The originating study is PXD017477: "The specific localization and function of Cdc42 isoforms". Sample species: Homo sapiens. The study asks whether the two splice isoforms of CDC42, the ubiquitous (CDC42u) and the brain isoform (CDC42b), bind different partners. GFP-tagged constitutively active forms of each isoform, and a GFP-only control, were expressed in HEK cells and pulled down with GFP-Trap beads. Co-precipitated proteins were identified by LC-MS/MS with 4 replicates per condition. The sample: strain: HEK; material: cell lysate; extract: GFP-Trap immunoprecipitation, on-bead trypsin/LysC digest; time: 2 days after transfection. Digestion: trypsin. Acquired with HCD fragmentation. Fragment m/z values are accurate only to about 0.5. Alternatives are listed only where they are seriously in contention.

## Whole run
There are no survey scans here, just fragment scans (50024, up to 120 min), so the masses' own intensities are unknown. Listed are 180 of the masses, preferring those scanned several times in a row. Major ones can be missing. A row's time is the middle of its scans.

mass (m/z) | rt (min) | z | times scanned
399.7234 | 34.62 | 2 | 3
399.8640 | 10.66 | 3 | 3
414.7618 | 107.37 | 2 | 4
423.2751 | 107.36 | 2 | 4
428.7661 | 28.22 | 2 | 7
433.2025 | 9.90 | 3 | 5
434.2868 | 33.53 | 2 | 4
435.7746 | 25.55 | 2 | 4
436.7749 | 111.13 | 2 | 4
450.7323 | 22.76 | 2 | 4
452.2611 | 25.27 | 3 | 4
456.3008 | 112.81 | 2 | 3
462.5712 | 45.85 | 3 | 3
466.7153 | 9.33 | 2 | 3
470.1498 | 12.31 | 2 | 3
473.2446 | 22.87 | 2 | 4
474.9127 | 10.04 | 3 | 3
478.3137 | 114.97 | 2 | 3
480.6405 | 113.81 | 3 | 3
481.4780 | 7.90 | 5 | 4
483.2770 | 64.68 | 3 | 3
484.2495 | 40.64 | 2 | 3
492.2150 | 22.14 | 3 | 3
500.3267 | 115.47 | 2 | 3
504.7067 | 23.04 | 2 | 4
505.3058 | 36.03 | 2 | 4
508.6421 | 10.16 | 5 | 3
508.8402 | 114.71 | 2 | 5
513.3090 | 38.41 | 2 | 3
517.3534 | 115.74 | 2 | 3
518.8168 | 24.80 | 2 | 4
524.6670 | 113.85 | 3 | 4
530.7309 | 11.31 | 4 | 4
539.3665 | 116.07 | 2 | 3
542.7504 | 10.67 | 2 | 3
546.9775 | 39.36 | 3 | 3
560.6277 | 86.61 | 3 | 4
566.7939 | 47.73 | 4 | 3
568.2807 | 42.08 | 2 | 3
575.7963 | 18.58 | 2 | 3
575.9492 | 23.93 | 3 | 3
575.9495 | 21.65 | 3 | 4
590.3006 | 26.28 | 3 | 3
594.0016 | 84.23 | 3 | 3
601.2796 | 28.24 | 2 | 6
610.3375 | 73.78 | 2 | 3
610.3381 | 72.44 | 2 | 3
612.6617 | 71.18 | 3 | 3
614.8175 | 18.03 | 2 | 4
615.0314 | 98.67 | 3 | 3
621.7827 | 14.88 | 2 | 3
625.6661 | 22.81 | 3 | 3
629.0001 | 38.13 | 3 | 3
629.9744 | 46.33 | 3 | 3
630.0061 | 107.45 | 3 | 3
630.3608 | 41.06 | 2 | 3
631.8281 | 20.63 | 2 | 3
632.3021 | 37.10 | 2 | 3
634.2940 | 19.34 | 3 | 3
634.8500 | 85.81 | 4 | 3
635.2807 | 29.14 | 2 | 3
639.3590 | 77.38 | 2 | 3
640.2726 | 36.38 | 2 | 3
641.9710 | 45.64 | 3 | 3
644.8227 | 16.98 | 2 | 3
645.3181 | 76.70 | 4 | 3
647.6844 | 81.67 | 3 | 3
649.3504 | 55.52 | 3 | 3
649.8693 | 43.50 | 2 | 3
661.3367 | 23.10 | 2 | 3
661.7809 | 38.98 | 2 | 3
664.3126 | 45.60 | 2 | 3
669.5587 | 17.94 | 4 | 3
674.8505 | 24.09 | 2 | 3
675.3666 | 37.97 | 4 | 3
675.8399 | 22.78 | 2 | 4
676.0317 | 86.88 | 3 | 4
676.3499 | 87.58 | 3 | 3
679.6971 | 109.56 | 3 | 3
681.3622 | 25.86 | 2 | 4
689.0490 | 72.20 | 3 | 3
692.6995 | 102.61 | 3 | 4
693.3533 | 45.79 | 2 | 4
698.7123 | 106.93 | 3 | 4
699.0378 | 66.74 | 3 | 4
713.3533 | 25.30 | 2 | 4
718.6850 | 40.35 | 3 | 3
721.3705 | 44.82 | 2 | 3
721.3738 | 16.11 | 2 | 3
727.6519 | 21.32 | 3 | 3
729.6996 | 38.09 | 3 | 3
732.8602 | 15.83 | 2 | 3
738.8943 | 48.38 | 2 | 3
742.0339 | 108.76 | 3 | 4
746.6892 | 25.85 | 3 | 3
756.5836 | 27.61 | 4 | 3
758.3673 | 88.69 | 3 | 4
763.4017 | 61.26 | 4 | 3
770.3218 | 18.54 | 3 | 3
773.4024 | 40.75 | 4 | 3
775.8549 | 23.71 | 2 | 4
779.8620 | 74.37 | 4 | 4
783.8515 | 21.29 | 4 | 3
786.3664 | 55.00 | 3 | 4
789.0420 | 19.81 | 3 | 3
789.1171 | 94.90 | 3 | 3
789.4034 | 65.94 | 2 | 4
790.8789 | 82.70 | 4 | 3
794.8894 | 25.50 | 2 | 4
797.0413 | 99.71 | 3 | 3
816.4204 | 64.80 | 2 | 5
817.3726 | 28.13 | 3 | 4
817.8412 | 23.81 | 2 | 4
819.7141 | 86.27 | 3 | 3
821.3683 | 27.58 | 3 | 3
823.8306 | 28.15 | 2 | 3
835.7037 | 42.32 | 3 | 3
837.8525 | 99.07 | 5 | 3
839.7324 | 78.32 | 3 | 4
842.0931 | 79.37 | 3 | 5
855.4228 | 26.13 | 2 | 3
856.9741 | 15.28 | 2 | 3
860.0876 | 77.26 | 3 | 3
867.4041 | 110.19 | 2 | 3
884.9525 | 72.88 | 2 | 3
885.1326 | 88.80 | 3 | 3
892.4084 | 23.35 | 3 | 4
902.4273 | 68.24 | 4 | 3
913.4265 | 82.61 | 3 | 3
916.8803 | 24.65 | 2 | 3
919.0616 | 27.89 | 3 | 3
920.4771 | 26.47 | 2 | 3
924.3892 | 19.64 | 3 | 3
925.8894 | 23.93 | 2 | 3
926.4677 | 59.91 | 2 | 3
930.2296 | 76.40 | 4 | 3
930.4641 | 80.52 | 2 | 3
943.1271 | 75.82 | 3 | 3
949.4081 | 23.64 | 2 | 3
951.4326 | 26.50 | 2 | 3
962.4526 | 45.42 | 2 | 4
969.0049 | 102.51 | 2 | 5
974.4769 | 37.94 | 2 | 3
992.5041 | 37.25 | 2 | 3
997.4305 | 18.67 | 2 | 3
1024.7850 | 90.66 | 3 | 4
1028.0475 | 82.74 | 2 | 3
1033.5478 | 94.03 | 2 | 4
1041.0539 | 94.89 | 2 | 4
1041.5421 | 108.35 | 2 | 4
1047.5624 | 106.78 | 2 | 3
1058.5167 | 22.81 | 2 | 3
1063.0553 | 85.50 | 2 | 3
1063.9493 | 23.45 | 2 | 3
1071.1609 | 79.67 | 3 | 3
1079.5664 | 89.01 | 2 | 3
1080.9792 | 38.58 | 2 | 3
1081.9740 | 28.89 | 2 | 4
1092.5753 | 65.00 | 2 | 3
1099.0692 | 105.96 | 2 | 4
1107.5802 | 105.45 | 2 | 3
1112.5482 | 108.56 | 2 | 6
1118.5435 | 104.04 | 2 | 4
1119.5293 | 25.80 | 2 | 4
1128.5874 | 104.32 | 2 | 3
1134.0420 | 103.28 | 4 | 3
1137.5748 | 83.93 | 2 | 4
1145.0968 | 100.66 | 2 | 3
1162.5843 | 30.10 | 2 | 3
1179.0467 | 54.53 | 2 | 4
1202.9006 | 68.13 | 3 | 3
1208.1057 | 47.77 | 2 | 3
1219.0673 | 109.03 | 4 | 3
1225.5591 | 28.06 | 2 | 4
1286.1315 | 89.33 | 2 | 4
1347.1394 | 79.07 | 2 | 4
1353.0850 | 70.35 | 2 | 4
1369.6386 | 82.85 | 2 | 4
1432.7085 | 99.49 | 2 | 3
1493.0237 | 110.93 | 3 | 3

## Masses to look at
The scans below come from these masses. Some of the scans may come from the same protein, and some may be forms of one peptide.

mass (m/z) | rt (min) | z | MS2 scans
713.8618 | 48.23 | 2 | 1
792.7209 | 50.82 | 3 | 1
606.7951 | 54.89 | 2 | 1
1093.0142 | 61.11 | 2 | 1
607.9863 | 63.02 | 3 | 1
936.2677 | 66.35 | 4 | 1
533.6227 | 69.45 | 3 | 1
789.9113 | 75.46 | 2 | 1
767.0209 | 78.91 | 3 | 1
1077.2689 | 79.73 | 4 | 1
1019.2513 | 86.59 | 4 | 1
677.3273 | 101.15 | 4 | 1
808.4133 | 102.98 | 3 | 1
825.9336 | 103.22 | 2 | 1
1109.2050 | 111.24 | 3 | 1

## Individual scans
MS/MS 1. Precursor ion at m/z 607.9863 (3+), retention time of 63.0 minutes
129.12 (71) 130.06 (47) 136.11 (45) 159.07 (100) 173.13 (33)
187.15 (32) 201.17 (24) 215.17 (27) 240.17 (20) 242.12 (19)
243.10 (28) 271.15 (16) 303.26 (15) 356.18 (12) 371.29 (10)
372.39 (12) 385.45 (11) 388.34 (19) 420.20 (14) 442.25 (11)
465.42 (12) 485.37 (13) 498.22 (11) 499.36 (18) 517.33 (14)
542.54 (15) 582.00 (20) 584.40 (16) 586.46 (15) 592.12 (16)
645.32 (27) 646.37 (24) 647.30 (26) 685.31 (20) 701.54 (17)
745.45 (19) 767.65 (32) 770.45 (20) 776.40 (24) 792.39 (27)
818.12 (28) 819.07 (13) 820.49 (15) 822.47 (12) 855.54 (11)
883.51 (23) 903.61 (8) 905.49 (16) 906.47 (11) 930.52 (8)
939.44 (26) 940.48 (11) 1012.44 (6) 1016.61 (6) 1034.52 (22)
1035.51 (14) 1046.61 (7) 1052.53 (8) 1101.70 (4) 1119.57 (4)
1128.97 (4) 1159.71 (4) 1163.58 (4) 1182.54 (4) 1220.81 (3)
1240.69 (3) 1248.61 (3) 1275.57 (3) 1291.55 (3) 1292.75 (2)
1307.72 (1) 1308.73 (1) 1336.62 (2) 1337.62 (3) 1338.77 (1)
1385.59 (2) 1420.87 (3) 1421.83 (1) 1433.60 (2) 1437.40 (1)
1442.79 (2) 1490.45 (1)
Ions assigned:
| m/z | ion |
|---|---|
| 420.20 | y3 |
| 647.30 | y5 |
| 776.40 | y6 |
| 939.44 | y7 |
| 1052.53 | y8 |
| 1337.62 | y10 |
| 485.37 | b4 |
| 243.10 | b4 2+ |
| 584.40 | b5 |
| 770.45 | b6 |
| 883.51 | b7 |
| 442.25 | b7 2+ |
| 1046.61 | b8 |
| 1034.52 | y8-H2O |
| 136.11 | imm. Y |
| 159.07 | imm. W |
| 940.48 | y7 M+1 |
| 1035.51 | y8-H2O M+1 |
| 1338.77 | y10 M+1 |
Match: SRIQVWLYEQVNMR, probability 0.99
Protein: Small nuclear ribonucleoprotein E (SNRPE, P62304)

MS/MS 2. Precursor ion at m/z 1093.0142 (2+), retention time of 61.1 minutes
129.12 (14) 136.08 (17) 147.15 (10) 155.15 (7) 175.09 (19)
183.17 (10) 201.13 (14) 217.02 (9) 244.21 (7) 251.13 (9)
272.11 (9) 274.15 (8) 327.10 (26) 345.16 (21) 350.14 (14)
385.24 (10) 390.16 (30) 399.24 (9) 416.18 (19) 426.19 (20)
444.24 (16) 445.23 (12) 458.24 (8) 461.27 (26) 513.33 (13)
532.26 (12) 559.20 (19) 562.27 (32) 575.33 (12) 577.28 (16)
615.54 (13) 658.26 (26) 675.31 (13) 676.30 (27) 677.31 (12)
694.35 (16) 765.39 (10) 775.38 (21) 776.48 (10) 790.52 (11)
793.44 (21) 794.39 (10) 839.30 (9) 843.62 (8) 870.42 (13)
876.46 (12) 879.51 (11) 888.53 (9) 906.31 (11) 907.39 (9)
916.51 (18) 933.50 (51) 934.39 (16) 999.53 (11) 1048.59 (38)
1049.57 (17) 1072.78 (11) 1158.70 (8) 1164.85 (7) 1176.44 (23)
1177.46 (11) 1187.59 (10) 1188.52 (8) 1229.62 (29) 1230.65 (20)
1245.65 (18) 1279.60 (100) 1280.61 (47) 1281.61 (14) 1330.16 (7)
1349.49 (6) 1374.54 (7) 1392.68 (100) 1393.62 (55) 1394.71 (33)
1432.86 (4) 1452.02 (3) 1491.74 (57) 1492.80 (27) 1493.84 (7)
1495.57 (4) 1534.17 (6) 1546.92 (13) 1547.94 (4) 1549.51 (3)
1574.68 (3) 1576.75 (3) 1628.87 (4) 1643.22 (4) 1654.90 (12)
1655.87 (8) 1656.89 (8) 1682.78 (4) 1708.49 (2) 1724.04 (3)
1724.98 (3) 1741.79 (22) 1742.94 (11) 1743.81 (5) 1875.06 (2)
Ions assigned:
| m/z | ion |
|---|---|
| 175.09 | y1 |
| 390.16 | y3 |
| 461.27 | y4 |
| 562.27 | y5 |
| 675.31 | y6 |
| 876.46 | y8 |
| 933.50 | y9 |
| 1048.59 | y10 |
| 1176.44 | y11 |
| 1279.60 | y12 |
| 1392.68 | y13 |
| 1491.74 | y14 |
| 1654.90 | y15 |
| 1741.79 | y16 |
| 129.12 | b2 |
| 244.21 | b3 |
| 345.16 | b4 |
| 444.24 | b5 |
| 694.35 | b7 |
| 793.44 | b8 |
| 916.51 | y9-NH3 |
| 1374.54 | y13-H2O |
| 327.10 | b4-H2O |
| 426.19 | b5-H2O |
| 513.33 | b6-H2O |
| 676.30 | b7-H2O |
| 775.38 | b8-H2O |
| 888.53 | b9-H2O |
| 416.18 | a5 |
| 765.39 | a8 |
| 136.08 | imm. Y |
| 677.31 | b7-H2O M+1 |
| 776.48 | b8-H2O M+1 |
| 794.39 | b8 M+1 |
| 934.39 | y9 M+1 |
| 1049.57 | y10 M+1 |
| 1177.46 | y11 M+1 |
| 1280.61 | y12 M+1 |
| 1393.62 | y13 M+1 |
| 1492.80 | y14 M+1 |
| 1655.87 | y15 M+1 |
| 1742.94 | y16 M+1 |
Match: AGDTVSYVICQDGSNLTASQR, probability 0.90
Protein: DNA polymerase alpha catalytic subunit (POLA1, P09884)

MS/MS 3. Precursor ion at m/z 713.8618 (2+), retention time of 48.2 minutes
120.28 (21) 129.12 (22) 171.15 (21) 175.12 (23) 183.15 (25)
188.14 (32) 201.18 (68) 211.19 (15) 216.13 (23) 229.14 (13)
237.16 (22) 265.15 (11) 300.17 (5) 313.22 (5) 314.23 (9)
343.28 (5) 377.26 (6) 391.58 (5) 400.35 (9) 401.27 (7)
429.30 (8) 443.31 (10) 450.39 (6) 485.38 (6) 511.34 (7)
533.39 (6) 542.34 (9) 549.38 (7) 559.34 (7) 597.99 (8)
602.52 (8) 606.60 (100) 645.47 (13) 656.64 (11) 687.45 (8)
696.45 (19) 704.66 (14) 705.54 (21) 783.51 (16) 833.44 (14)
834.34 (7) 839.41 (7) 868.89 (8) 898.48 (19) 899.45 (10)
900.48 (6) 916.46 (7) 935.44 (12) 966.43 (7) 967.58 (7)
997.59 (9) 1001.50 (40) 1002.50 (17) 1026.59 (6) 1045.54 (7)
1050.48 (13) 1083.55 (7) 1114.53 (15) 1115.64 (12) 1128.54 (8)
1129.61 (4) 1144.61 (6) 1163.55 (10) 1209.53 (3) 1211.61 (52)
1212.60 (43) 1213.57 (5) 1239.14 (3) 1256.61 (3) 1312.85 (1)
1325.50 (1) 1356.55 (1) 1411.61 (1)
Ions assigned:
| m/z | ion |
|---|---|
| 450.39 | y3 |
| 549.38 | y4 |
| 696.45 | y5 |
| 783.51 | y6 |
| 898.48 | y7 |
| 1001.50 | y8 |
| 1114.53 | y9 |
| 1211.61 | y10 |
| 606.60 | y10 2+ |
| 216.13 | b2 |
| 313.22 | b3 |
| 129.12 | y1-H2O |
| 511.34 | b5-H2O |
| 188.14 | a2 |
| 120.28 | imm. F |
| 899.45 | y7 M+1 |
| 1002.50 | y8 M+1 |
| 1115.64 | y9 M+1 |
| 1212.60 | y10 M+1 |
Match: NTPLCDSFVFRK, probability 0.90
Protein: Fatty acid CoA ligase Acsl3 (ACSL3, O95573)

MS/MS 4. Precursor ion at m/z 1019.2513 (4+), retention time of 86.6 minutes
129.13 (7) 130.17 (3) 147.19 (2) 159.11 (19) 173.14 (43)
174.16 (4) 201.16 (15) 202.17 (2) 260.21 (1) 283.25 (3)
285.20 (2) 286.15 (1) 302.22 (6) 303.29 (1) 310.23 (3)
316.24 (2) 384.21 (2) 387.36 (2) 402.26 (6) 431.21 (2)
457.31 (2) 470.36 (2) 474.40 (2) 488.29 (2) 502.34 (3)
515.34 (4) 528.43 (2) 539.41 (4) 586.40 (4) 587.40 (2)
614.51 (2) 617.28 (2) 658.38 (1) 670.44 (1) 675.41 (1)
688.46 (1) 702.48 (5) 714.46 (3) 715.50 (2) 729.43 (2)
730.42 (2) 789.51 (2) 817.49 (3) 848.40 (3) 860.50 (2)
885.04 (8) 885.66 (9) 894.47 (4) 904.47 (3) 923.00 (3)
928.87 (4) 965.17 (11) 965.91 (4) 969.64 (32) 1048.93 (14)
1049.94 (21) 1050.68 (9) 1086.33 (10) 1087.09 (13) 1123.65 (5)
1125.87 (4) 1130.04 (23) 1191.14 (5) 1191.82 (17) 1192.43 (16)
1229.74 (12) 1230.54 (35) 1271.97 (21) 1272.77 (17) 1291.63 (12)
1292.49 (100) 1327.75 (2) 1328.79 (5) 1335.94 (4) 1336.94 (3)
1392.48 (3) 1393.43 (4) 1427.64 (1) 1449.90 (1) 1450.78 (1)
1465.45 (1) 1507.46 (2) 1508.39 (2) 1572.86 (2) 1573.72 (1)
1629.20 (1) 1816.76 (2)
Ions assigned:
| m/z | ion |
|---|---|
| 147.19 | y1 |
| 310.23 | y2 |
| 457.31 | y3 |
| 528.43 | y4 |
| 1192.43 | y9 |
| 1271.97 | y20 2+ |
| 848.40 | y20 3+ |
| 1335.94 | y21 2+ |
| 1392.48 | y22 2+ |
| 1507.46 | y24 2+ |
| 1572.86 | y25 2+ |
| 1048.93 | y25 3+ |
| 1130.04 | y27 3+ |
| 1191.82 | y28 3+ |
| 201.16 | b2 |
| 502.34 | b4 |
| 817.49 | b6 |
| 1291.63 | b10 |
| 965.17 | b15 2+ |
| 885.66 | b21 3+ |
| 129.13 | y1-H2O |
| 885.04 | y21-H2O 3+ |
| 173.14 | a2 |
| 159.11 | imm. W |
Match: TVWDWELMN(+0.98)DIKPIWQRPSKEVEEDEYKAFYK, probability 0.45; alternatively TVWDWELMNDIKPIWQRPSKEVEEDEYKAFYK isolated at M+1, probability 0.45; alternatively TVWDWELMNDIKPIWQ(+0.98)RPSKEVEEDEYKAFYK, probability 0.05
Protein: Endoplasmin (HSP90B1, P14625)

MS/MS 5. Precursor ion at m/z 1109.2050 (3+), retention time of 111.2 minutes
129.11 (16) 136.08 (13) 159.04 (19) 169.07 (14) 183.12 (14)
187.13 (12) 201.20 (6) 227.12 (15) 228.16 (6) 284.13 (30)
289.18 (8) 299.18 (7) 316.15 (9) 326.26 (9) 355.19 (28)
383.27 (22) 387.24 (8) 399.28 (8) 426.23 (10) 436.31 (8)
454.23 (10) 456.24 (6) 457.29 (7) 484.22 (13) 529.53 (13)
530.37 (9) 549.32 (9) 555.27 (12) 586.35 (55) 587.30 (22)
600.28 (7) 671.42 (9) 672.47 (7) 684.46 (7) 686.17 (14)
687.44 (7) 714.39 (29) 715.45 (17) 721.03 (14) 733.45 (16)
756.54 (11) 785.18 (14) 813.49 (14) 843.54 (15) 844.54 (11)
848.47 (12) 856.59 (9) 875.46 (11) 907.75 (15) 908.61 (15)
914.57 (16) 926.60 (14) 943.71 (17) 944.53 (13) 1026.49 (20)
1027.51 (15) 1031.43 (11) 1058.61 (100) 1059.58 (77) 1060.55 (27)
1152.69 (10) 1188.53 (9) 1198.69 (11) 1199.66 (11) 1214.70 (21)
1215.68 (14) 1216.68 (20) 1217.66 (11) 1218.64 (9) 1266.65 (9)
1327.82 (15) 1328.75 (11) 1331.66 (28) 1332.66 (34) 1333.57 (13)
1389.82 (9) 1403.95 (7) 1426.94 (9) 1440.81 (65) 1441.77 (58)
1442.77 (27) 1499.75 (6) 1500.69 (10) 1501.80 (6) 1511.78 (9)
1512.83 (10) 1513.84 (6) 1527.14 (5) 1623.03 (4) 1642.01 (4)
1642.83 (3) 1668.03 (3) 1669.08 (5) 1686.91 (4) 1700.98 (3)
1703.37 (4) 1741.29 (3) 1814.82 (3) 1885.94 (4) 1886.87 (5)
Ions assigned: nothing assigned
Match: no peptide assigned

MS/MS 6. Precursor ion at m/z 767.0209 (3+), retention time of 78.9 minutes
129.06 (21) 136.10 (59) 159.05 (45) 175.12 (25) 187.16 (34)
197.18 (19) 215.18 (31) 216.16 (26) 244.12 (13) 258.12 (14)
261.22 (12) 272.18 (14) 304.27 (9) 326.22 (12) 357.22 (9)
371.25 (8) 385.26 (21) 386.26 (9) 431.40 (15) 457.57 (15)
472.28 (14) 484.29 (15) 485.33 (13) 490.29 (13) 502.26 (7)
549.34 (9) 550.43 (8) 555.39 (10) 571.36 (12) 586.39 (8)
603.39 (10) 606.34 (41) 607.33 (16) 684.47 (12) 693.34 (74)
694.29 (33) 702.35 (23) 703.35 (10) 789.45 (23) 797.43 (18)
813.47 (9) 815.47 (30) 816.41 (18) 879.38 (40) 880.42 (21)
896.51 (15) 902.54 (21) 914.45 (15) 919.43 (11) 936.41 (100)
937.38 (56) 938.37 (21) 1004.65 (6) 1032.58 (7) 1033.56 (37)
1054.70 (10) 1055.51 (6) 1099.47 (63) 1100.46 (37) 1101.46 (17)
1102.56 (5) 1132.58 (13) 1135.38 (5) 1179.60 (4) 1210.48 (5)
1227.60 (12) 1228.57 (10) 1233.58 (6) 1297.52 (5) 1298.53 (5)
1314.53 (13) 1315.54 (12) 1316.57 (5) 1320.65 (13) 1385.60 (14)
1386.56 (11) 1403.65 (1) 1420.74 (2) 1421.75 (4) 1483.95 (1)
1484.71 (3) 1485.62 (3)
Ions assigned:
| m/z | ion |
|---|---|
| 175.12 | y1 |
| 304.27 | y2 |
| 549.34 | y4 |
| 606.34 | y5 |
| 693.34 | y6 |
| 879.38 | y7 |
| 936.41 | y8 |
| 1099.47 | y9 |
| 1227.60 | y10 |
| 1314.53 | y11 |
| 1385.60 | y12 |
| 1484.71 | y13 |
| 215.18 | b2 |
| 702.35 | b7 |
| 815.47 | b8 |
| 914.45 | b9 |
| 1420.74 | b14 |
| 919.43 | y8-NH3 |
| 1210.48 | y10-NH3 |
| 1297.52 | y11-NH3 |
| 197.18 | b2-H2O |
| 326.22 | b3-H2O |
| 797.43 | b8-H2O |
| 896.51 | b9-H2O |
| 484.29 | b10-H2O 2+ |
| 1403.65 | b14-NH3 |
| 187.16 | a2 |
| 684.47 | y12-H2O 2+ or b7-H2O |
| 136.10 | imm. Y |
| 159.05 | imm. W |
| 607.33 | y5 M+1 |
| 694.29 | y6 M+1 |
| 703.35 | b7 M+1 |
| 816.41 | b8 M+1 |
| 880.42 | y7 M+1 |
| 937.38 | y8 M+1 |
| 1100.46 | y9 M+1 |
| 1228.57 | y10 M+1 |
| 1298.53 | y11-NH3 M+1 |
| 1315.54 | y11 M+1 |
| 1386.56 | y12 M+1 |
| 1485.62 | y13 M+1 |
Match: LTESPCALVASQYGWSGNMER, probability 0.90
Protein: Endoplasmin (HSP90B1, P14625)

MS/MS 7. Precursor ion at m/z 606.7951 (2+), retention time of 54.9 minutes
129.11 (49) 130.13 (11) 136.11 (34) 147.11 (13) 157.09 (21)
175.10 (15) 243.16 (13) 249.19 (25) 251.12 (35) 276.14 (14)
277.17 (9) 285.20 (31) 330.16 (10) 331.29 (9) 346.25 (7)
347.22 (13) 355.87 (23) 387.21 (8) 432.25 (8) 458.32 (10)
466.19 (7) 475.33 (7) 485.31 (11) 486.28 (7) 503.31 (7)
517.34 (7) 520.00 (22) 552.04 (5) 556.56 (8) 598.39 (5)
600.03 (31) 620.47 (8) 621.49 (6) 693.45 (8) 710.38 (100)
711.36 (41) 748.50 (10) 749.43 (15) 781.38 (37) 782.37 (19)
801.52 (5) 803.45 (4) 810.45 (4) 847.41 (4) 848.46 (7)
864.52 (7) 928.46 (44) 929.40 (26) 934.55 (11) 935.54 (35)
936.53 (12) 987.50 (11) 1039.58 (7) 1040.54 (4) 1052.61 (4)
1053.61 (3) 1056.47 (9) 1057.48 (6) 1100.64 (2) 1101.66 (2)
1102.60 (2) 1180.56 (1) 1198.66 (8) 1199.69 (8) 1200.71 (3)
Ions assigned:
| m/z | ion |
|---|---|
| 175.10 | y1 |
| 466.19 | y4 |
| 710.38 | y6 |
| 355.87 | y6 2+ |
| 781.38 | y7 |
| 928.46 | y8 |
| 1056.47 | y9 |
| 157.09 | b2 |
| 285.20 | b3 |
| 432.25 | b4 |
| 503.31 | b5 |
| 935.54 | b9 |
| 1039.58 | y9-NH3 |
| 485.31 | b5-H2O |
| 129.11 | a2 |
| 475.33 | a5 |
| 711.36 | y6 M+1 |
| 782.37 | y7 M+1 |
| 929.40 | y8 M+1 |
| 936.53 | b9 M+1 |
| 1040.54 | y9-NH3 M+1 |
| 1057.48 | y9 M+1 |
Match: GVQFAPFSTCR, probability 0.90
Protein: Alkyldihydroxyacetonephosphate synthase, peroxisomal (AGPS, O00116)

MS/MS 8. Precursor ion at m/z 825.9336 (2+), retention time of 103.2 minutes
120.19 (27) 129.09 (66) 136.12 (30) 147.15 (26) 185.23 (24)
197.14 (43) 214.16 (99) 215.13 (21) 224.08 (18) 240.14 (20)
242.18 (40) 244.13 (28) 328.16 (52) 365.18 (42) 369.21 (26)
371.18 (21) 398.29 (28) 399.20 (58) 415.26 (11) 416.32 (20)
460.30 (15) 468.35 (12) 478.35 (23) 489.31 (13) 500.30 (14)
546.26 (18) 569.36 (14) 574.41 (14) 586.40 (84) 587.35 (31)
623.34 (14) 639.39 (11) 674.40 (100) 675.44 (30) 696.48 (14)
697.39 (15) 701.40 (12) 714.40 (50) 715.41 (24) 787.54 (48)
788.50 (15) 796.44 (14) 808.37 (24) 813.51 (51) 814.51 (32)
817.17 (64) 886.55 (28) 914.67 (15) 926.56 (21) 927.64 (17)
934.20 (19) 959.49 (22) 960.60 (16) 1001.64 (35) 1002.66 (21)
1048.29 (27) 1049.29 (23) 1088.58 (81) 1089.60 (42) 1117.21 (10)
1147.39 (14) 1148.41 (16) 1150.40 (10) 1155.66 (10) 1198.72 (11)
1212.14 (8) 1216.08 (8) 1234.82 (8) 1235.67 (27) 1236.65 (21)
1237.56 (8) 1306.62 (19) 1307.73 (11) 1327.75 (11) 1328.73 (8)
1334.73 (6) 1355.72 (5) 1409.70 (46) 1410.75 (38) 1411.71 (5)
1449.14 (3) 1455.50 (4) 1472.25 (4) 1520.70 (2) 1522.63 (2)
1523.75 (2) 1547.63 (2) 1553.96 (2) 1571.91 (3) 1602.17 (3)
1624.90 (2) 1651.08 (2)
Ions assigned:
| m/z | ion |
|---|---|
| 147.15 | y1 |
| 365.18 | y3 |
| 478.35 | y4 |
| 674.40 | y6 |
| 787.54 | y7 |
| 886.55 | y8 |
| 1001.64 | y9 |
| 1088.58 | y10 |
| 1235.67 | y11 |
| 1306.62 | y12 |
| 1409.70 | y13 |
| 242.18 | b2 |
| 416.32 | b4 |
| 129.09 | y1-H2O |
| 460.30 | y4-H2O |
| 696.48 | y13-H2O 2+ |
| 224.08 | b2-H2O |
| 328.16 | b3-NH3 |
| 398.29 | b4-H2O |
| 399.20 | b4-NH3 |
| 546.26 | b5-NH3 |
| 959.49 | b9-H2O |
| 1155.66 | b11-H2O |
| 1355.72 | b13-H2O |
| 214.16 | a2 |
| 817.17 | p-H2O 2+ |
| 120.19 | imm. F |
| 675.44 | y6 M+1 |
| 788.50 | y7 M+1 |
| 960.60 | b9-H2O M+1 |
| 1002.66 | y9 M+1 |
| 1089.60 | y10 M+1 |
| 1236.65 | y11 M+1 |
| 1307.73 | y12 M+1 |
| 1410.75 | y13 M+1 |
Match: QICAFSDVLPVLSMK, probability 0.90
Protein: Protein AAR2 homolog (AAR2, Q9Y312)

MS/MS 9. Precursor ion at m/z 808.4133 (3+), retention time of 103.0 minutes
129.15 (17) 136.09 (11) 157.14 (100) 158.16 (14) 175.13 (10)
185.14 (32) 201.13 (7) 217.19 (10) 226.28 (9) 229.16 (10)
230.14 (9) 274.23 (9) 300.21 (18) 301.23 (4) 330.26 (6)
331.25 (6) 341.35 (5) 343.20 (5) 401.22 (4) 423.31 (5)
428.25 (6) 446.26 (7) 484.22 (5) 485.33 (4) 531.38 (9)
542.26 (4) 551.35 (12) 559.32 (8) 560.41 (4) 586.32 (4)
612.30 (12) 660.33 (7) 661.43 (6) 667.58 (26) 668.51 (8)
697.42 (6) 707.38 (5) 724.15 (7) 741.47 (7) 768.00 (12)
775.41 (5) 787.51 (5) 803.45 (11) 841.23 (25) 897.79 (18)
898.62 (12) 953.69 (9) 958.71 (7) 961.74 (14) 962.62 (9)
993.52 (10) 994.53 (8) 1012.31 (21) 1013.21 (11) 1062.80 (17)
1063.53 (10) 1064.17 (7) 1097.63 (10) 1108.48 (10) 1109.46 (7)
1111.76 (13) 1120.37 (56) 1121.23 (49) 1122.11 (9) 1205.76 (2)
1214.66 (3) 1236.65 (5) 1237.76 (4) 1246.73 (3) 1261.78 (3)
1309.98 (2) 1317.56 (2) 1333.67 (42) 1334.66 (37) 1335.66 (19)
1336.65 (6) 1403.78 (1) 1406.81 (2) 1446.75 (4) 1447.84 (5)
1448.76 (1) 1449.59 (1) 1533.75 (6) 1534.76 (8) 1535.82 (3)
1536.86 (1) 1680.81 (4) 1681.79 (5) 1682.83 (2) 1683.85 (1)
Ions assigned:
| m/z | ion |
|---|---|
| 175.13 | y1 |
| 274.23 | y2 |
| 531.38 | y4 |
| 660.33 | y5 |
| 993.52 | y7 |
| 1108.48 | y8 |
| 1236.65 | y9 |
| 1333.67 | y10 |
| 667.58 | y10 2+ |
| 1446.75 | y11 |
| 724.15 | y11 2+ |
| 1533.75 | y12 |
| 1680.81 | y13 |
| 841.23 | y13 2+ |
| 897.79 | y14 2+ |
| 961.74 | y15 2+ |
| 1012.31 | y16 2+ |
| 1062.80 | y17 2+ |
| 1120.37 | y18 2+ |
| 185.14 | b2 |
| 300.21 | b3 |
| 401.22 | b4 |
| 484.22 | b5-H2O |
| 612.30 | b6-H2O |
| 157.14 | a2 or y1-H2O |
| 1109.46 | y8 M+1 |
| 1237.76 | y9 M+1 |
| 1334.66 | y10 M+1 |
| 1681.79 | y13 M+1 |
Match: AIDTTQLFSLPKDFWEQEVR, probability 0.99
Protein: Phosphoenolpyruvate carboxykinase [GTP], mitochondrial (PCK2, Q16822)

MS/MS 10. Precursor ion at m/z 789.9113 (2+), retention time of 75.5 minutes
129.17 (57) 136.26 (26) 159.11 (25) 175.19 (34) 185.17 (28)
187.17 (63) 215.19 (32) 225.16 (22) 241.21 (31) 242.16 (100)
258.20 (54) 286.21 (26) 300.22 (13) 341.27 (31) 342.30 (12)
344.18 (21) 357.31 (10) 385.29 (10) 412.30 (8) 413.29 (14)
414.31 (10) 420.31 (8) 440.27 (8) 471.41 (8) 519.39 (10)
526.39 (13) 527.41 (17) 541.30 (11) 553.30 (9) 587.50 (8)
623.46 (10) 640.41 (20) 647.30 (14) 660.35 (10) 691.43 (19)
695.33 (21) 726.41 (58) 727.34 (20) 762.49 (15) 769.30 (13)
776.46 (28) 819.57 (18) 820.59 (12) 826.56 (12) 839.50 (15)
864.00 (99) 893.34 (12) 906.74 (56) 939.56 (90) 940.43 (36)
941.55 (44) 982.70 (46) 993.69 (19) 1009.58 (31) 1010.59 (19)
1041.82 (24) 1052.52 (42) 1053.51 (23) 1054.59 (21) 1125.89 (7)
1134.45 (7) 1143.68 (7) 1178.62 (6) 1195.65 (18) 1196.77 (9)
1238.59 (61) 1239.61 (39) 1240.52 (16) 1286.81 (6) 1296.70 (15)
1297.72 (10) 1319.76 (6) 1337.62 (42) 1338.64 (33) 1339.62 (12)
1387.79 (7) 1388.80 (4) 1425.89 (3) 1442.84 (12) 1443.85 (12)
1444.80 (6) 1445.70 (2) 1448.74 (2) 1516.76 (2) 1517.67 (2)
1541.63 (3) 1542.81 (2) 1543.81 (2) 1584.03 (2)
Relative to scan 1, the neutral mass is about 243.13 Da lighter. The peaks in common include that scan's y3, y5, y6, y7, y8 and y10. Shifted by that mass: scan 1's b4 to 242.16 (b2 here), b5 to 341.27 (b3 here), b6 to 527.41 (b4 here), b7 to 640.41 (b5 here).
Ions assigned:
| m/z | ion |
|---|---|
| 175.19 | y1 |
| 420.31 | y3 |
| 519.39 | y4 |
| 647.30 | y5 |
| 776.46 | y6 |
| 939.56 | y7 |
| 1052.52 | y8 |
| 1238.59 | y9 |
| 1337.62 | y10 |
| 242.16 | b2 |
| 341.27 | b3 |
| 527.41 | b4 |
| 640.41 | b5 |
| 1319.76 | y10-H2O |
| 660.35 | y10-H2O 2+ |
| 1448.74 | y11-NH3 |
| 225.16 | b2-NH3 |
| 623.46 | b5-NH3 |
| 1387.79 | b11-NH3 |
| 159.11 | imm. W |
| 940.43 | y7 M+1 |
| 1053.51 | y8 M+1 |
| 1239.61 | y9 M+1 |
| 1338.64 | y10 M+1 |
| 1388.80 | b11-NH3 M+1 |
Match: IQVWLYEQVNMR, probability 0.99
Protein: Small nuclear ribonucleoprotein E (SNRPE, P62304)

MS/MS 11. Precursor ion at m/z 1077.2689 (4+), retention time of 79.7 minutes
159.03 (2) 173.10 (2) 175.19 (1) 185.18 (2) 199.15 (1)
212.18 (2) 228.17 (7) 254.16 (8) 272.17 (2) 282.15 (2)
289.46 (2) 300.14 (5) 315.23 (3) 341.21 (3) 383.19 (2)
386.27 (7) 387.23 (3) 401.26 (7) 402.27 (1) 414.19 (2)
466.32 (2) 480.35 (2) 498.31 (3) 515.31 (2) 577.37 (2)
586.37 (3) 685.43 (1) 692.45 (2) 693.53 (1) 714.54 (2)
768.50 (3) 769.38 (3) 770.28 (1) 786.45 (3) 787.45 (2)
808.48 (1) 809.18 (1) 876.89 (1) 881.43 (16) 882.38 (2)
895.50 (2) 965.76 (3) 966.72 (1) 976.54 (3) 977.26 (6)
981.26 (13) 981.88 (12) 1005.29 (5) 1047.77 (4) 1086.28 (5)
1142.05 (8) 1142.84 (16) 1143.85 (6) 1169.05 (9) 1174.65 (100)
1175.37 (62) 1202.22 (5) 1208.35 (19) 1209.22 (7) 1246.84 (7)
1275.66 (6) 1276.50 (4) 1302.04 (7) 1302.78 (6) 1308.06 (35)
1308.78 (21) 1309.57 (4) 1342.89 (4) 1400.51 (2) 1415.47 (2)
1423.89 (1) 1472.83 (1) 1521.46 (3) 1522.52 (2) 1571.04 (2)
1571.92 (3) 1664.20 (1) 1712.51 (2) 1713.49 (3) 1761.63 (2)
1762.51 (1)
Ions assigned:
| m/z | ion |
|---|---|
| 1086.28 | y18 2+ |
| 976.54 | y24 3+ |
| 1521.46 | y25 2+ |
| 1571.04 | y26 2+ |
| 1047.77 | y26 3+ |
| 1712.51 | y29 2+ |
| 1142.05 | y29 3+ |
| 1174.65 | y30 3+ |
| 1208.35 | y31 3+ |
| 1308.06 | y34 3+ |
| 159.03 | b2 |
| 386.27 | b4 |
| 786.45 | b8 |
| 254.16 | b3-H2O |
| 768.50 | b8-H2O |
| 787.45 | b8 M+1 |
Match: ASLNPSDTPPSVVNEDFLHDLKETNISYSQEADDRVFR, probability 0.99
Protein: Alkyldihydroxyacetonephosphate synthase, peroxisomal (AGPS, O00116)

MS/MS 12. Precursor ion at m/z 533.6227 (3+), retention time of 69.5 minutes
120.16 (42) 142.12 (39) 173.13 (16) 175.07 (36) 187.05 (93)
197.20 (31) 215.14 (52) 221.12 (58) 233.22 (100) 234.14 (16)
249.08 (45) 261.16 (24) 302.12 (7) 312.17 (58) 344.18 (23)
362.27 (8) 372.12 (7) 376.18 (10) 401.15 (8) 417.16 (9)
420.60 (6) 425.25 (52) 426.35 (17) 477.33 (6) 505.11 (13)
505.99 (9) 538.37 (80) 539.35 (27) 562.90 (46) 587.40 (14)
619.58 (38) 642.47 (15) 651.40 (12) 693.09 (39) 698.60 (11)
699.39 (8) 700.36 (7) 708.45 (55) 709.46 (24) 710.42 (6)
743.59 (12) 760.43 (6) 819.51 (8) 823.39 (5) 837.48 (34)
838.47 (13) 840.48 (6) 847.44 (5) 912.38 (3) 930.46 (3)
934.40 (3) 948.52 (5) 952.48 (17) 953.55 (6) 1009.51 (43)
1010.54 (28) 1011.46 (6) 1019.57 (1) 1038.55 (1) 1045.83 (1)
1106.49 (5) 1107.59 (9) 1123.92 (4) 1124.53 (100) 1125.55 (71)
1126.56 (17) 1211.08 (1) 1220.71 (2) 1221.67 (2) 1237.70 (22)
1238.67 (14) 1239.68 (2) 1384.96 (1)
Ions assigned:
| m/z | ion |
|---|---|
| 362.27 | y4 |
| 840.48 | y8 |
| 693.09 | y14 2+ |
| 215.14 | b2 |
| 1237.70 | b12 |
| 619.58 | b12 2+ |
| 698.60 | b14 2+ |
| 344.18 | y4-H2O |
| 823.39 | y8-NH3 |
| 197.20 | b2-H2O |
| 187.05 | a2 |
| 743.59 | y15 2+ or y7 |
| 120.16 | imm. F |
| 1238.67 | b12 M+1 |
Match: ITVASSSLPPHFSAGK, probability 0.90
Protein: Myosin-IIIb (MYO3B, Q8WXR4)

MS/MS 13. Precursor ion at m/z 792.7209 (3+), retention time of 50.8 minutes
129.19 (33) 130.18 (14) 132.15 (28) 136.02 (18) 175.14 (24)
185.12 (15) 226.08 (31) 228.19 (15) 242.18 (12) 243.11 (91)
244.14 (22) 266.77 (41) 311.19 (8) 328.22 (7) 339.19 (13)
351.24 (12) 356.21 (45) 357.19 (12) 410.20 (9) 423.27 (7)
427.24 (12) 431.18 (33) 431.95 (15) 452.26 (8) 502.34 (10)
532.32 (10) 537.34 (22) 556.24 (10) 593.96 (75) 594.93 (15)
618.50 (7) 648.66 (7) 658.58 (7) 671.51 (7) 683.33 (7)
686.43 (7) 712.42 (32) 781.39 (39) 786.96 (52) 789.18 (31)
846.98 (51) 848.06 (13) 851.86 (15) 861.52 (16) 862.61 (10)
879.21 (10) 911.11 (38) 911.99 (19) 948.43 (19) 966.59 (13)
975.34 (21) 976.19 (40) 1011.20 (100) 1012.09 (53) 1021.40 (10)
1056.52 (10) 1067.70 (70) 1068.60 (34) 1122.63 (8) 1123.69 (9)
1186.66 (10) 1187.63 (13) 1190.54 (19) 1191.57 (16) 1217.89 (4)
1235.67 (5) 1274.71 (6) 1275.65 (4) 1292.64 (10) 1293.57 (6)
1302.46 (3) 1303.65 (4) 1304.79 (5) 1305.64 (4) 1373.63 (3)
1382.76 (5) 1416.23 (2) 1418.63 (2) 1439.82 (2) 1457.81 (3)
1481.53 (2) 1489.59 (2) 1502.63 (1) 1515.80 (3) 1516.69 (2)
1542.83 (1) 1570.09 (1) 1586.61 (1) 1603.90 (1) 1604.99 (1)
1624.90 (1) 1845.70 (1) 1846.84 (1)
Ions assigned:
| m/z | ion |
|---|---|
| 175.14 | y1 |
| 532.32 | y4 |
| 266.77 | y4 2+ |
| 861.52 | y7 |
| 431.18 | y7 2+ |
| 537.34 | y9 2+ |
| 1186.66 | y10 |
| 593.96 | y10 2+ |
| 789.18 | y13 2+ |
| 846.98 | y14 2+ |
| 911.11 | y15 2+ |
| 975.34 | y16 2+ |
| 1011.20 | y17 2+ |
| 1067.70 | y18 2+ |
| 712.42 | y18 3+ |
| 243.11 | b2 |
| 356.21 | b3 |
| 427.24 | b4 |
| 556.24 | b5 |
| 1190.54 | b10 |
| 1303.65 | b11 |
| 1515.80 | b13 |
| 1056.52 | y9-NH3 |
| 966.59 | y16-H2O 2+ |
| 1122.63 | y19-H2O 2+ |
| 226.08 | b2-NH3 |
| 339.19 | b3-NH3 |
| 410.20 | b4-NH3 |
| 781.39 | b7-H2O |
| 1382.76 | b12-H2O |
| 328.22 | a3 |
| 786.96 | p-H2O 3+ |
| 357.19 | b3 M+1 |
| 862.61 | y7 M+1 |
| 1191.57 | b10 M+1 |
| 1516.69 | b13 M+1 |
Match: NQLAEKDEFDIPDLTDNSRR, probability 0.99
Protein: Serine/threonine-protein kinase MRCK gamma (CDC42BPG, Q6DT37)

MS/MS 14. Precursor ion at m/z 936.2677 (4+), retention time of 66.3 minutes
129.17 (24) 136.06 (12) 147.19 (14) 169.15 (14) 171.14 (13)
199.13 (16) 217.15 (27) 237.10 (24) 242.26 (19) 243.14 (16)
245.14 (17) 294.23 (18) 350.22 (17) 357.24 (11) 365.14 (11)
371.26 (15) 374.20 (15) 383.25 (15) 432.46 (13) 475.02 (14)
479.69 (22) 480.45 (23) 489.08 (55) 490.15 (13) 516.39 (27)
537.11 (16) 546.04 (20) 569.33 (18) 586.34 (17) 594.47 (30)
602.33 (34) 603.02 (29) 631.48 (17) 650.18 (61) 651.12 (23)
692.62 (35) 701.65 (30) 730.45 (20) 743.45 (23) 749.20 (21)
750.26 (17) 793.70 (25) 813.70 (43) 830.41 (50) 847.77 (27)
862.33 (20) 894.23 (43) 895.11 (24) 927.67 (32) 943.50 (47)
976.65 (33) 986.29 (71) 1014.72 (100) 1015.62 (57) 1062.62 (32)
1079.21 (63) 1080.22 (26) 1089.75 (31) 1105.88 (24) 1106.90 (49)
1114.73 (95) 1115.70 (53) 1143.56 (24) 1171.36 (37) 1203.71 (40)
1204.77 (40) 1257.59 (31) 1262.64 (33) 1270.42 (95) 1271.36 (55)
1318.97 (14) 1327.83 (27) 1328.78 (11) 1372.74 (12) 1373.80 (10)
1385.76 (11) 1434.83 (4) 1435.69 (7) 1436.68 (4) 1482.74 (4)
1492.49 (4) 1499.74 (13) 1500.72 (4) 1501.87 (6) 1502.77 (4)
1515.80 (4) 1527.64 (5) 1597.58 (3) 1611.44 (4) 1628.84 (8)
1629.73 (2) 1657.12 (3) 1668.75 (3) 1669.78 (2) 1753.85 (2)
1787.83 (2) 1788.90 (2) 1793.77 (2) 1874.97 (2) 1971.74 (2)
Ions assigned:
| m/z | ion |
|---|---|
| 147.19 | y1 |
| 516.39 | y4 |
| 631.48 | y5 |
| 730.45 | y6 |
| 1372.74 | y13 |
| 1501.87 | y14 |
| 894.23 | y17 2+ |
| 986.29 | y19 2+ |
| 1014.72 | y20 2+ |
| 1079.21 | y21 2+ |
| 1114.73 | y22 2+ |
| 743.45 | y22 3+ |
| 1171.36 | y23 2+ |
| 1270.42 | y25 2+ |
| 594.47 | b5 |
| 976.65 | b9 |
| 489.08 | b9 2+ |
| 1089.75 | b10 |
| 1203.71 | b11 |
| 602.33 | b11 2+ |
| 701.65 | b13 2+ |
| 793.70 | b15 2+ |
| 129.17 | a1 or y1-H2O |
| 1373.80 | y13 M+1 |
| 1502.77 | y14 M+1 |
Match: RKPVLPALTINPTIAEGPSPTSEGASEANLVDLQKK, probability 0.98
Protein: Dual specificity mitogen-activated protein kinase kinase 2 (MAP2K2, P36507)

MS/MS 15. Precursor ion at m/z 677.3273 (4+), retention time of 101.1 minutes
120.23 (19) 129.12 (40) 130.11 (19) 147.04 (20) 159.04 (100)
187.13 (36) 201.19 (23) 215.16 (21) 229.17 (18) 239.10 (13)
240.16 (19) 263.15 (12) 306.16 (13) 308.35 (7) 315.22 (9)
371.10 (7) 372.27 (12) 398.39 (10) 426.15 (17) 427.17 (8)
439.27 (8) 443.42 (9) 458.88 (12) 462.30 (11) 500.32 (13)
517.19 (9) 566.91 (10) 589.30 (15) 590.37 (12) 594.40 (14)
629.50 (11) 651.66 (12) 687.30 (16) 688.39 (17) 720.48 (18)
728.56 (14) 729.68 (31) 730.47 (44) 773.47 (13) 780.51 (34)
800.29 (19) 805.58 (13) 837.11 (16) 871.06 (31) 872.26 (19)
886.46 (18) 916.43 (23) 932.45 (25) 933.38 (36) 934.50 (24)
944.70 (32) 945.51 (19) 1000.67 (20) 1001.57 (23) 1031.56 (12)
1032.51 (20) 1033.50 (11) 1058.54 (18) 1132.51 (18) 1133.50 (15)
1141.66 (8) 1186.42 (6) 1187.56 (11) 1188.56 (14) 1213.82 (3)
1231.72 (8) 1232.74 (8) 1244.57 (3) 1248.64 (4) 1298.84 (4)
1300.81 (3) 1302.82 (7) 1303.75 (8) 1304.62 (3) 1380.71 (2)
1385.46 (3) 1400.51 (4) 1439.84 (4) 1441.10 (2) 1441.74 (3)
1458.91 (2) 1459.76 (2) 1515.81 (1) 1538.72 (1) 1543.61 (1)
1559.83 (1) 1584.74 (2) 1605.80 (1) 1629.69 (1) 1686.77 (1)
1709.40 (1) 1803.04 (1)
Ions assigned:
| m/z | ion |
|---|---|
| 147.04 | y1 |
| 315.22 | y3 |
| 372.27 | y4 |
| 500.32 | y5 |
| 308.35 | y6 2+ |
| 730.47 | y7 |
| 916.43 | y8 |
| 458.88 | y8 2+ |
| 1132.51 | y10 |
| 566.91 | y10 2+ |
| 1231.72 | y11 |
| 1302.82 | y12 |
| 651.66 | y12 2+ |
| 1439.84 | y13 |
| 720.48 | y13 2+ |
| 1538.72 | y14 |
| 871.06 | y16 2+ |
| 944.70 | y17 2+ |
| 1058.54 | y19 2+ |
| 443.42 | b3 |
| 1244.57 | b21 2+ |
| 129.12 | y1-H2O |
| 201.19 | y2-NH3 |
| 239.10 | b2-H2O |
| 240.16 | b2-NH3 |
| 426.15 | b3-NH3 |
| 687.30 | b5-H2O |
| 688.39 | b5-NH3 |
| 800.29 | b6-H2O |
| 1248.64 | b10-H2O |
| 886.46 | b15-H2O 2+ |
| 229.17 | a2 |
| 120.23 | imm. F |
| 159.04 | imm. W |
| 1133.50 | y10 M+1 |
Match: QQWFDLFSDVHAVCLWDDKGPAK isolated at M+1, probability 0.90
Protein: Cullin-5 (CUL5, Q93034)

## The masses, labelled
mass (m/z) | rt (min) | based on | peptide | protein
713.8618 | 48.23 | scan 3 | NTPLCDSFVFRK | ACSL3
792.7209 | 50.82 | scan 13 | NQLAEKDEFDIPDLTDNSRR | CDC42BPG
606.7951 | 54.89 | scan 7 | GVQFAPFSTCR | AGPS
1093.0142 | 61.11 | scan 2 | AGDTVSYVICQDGSNLTASQR | POLA1
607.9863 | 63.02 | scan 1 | SRIQVWLYEQVNMR | SNRPE
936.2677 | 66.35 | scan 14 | RKPVLPALTINPTIAEGPSPTSEGASEANLVDLQKK | MAP2K2
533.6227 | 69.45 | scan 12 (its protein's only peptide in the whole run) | ITVASSSLPPHFSAGK | MYO3B (rests on one peptide)
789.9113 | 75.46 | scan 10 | IQVWLYEQVNMR | SNRPE
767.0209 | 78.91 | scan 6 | LTESPCALVASQYGWSGNMER | HSP90B1
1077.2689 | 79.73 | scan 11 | ASLNPSDTPPSVVNEDFLHDLKETNISYSQEADDRVFR | AGPS
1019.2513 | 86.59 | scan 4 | TVWDWELMN(+0.98)DIKPIWQRPSKEVEEDEYKAFYK (modification uncertain) | HSP90B1
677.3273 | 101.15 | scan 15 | QQWFDLFSDVHAVCLWDDKGPAK isolated at M+1 | CUL5
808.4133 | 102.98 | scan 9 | AIDTTQLFSLPKDFWEQEVR | PCK2
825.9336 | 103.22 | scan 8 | QICAFSDVLPVLSMK | AAR2
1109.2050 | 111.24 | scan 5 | unlabelled | -

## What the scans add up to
- Scans 1 and 10: 2 peptides of Small nuclear ribonucleoprotein E (SNRPE, P62304). These scans cover residues 29-42 of its 92 residues.
- Scans 4 and 6: 2 peptides of Endoplasmin (HSP90B1, P14625). These scans cover residues 329-360 and 640-660 of its 803 residues.
- Scans 7 and 11: 2 peptides of Alkyldihydroxyacetonephosphate synthase, peroxisomal (AGPS, O00116). These scans cover residues 148-185 and 556-566 of its 658 residues.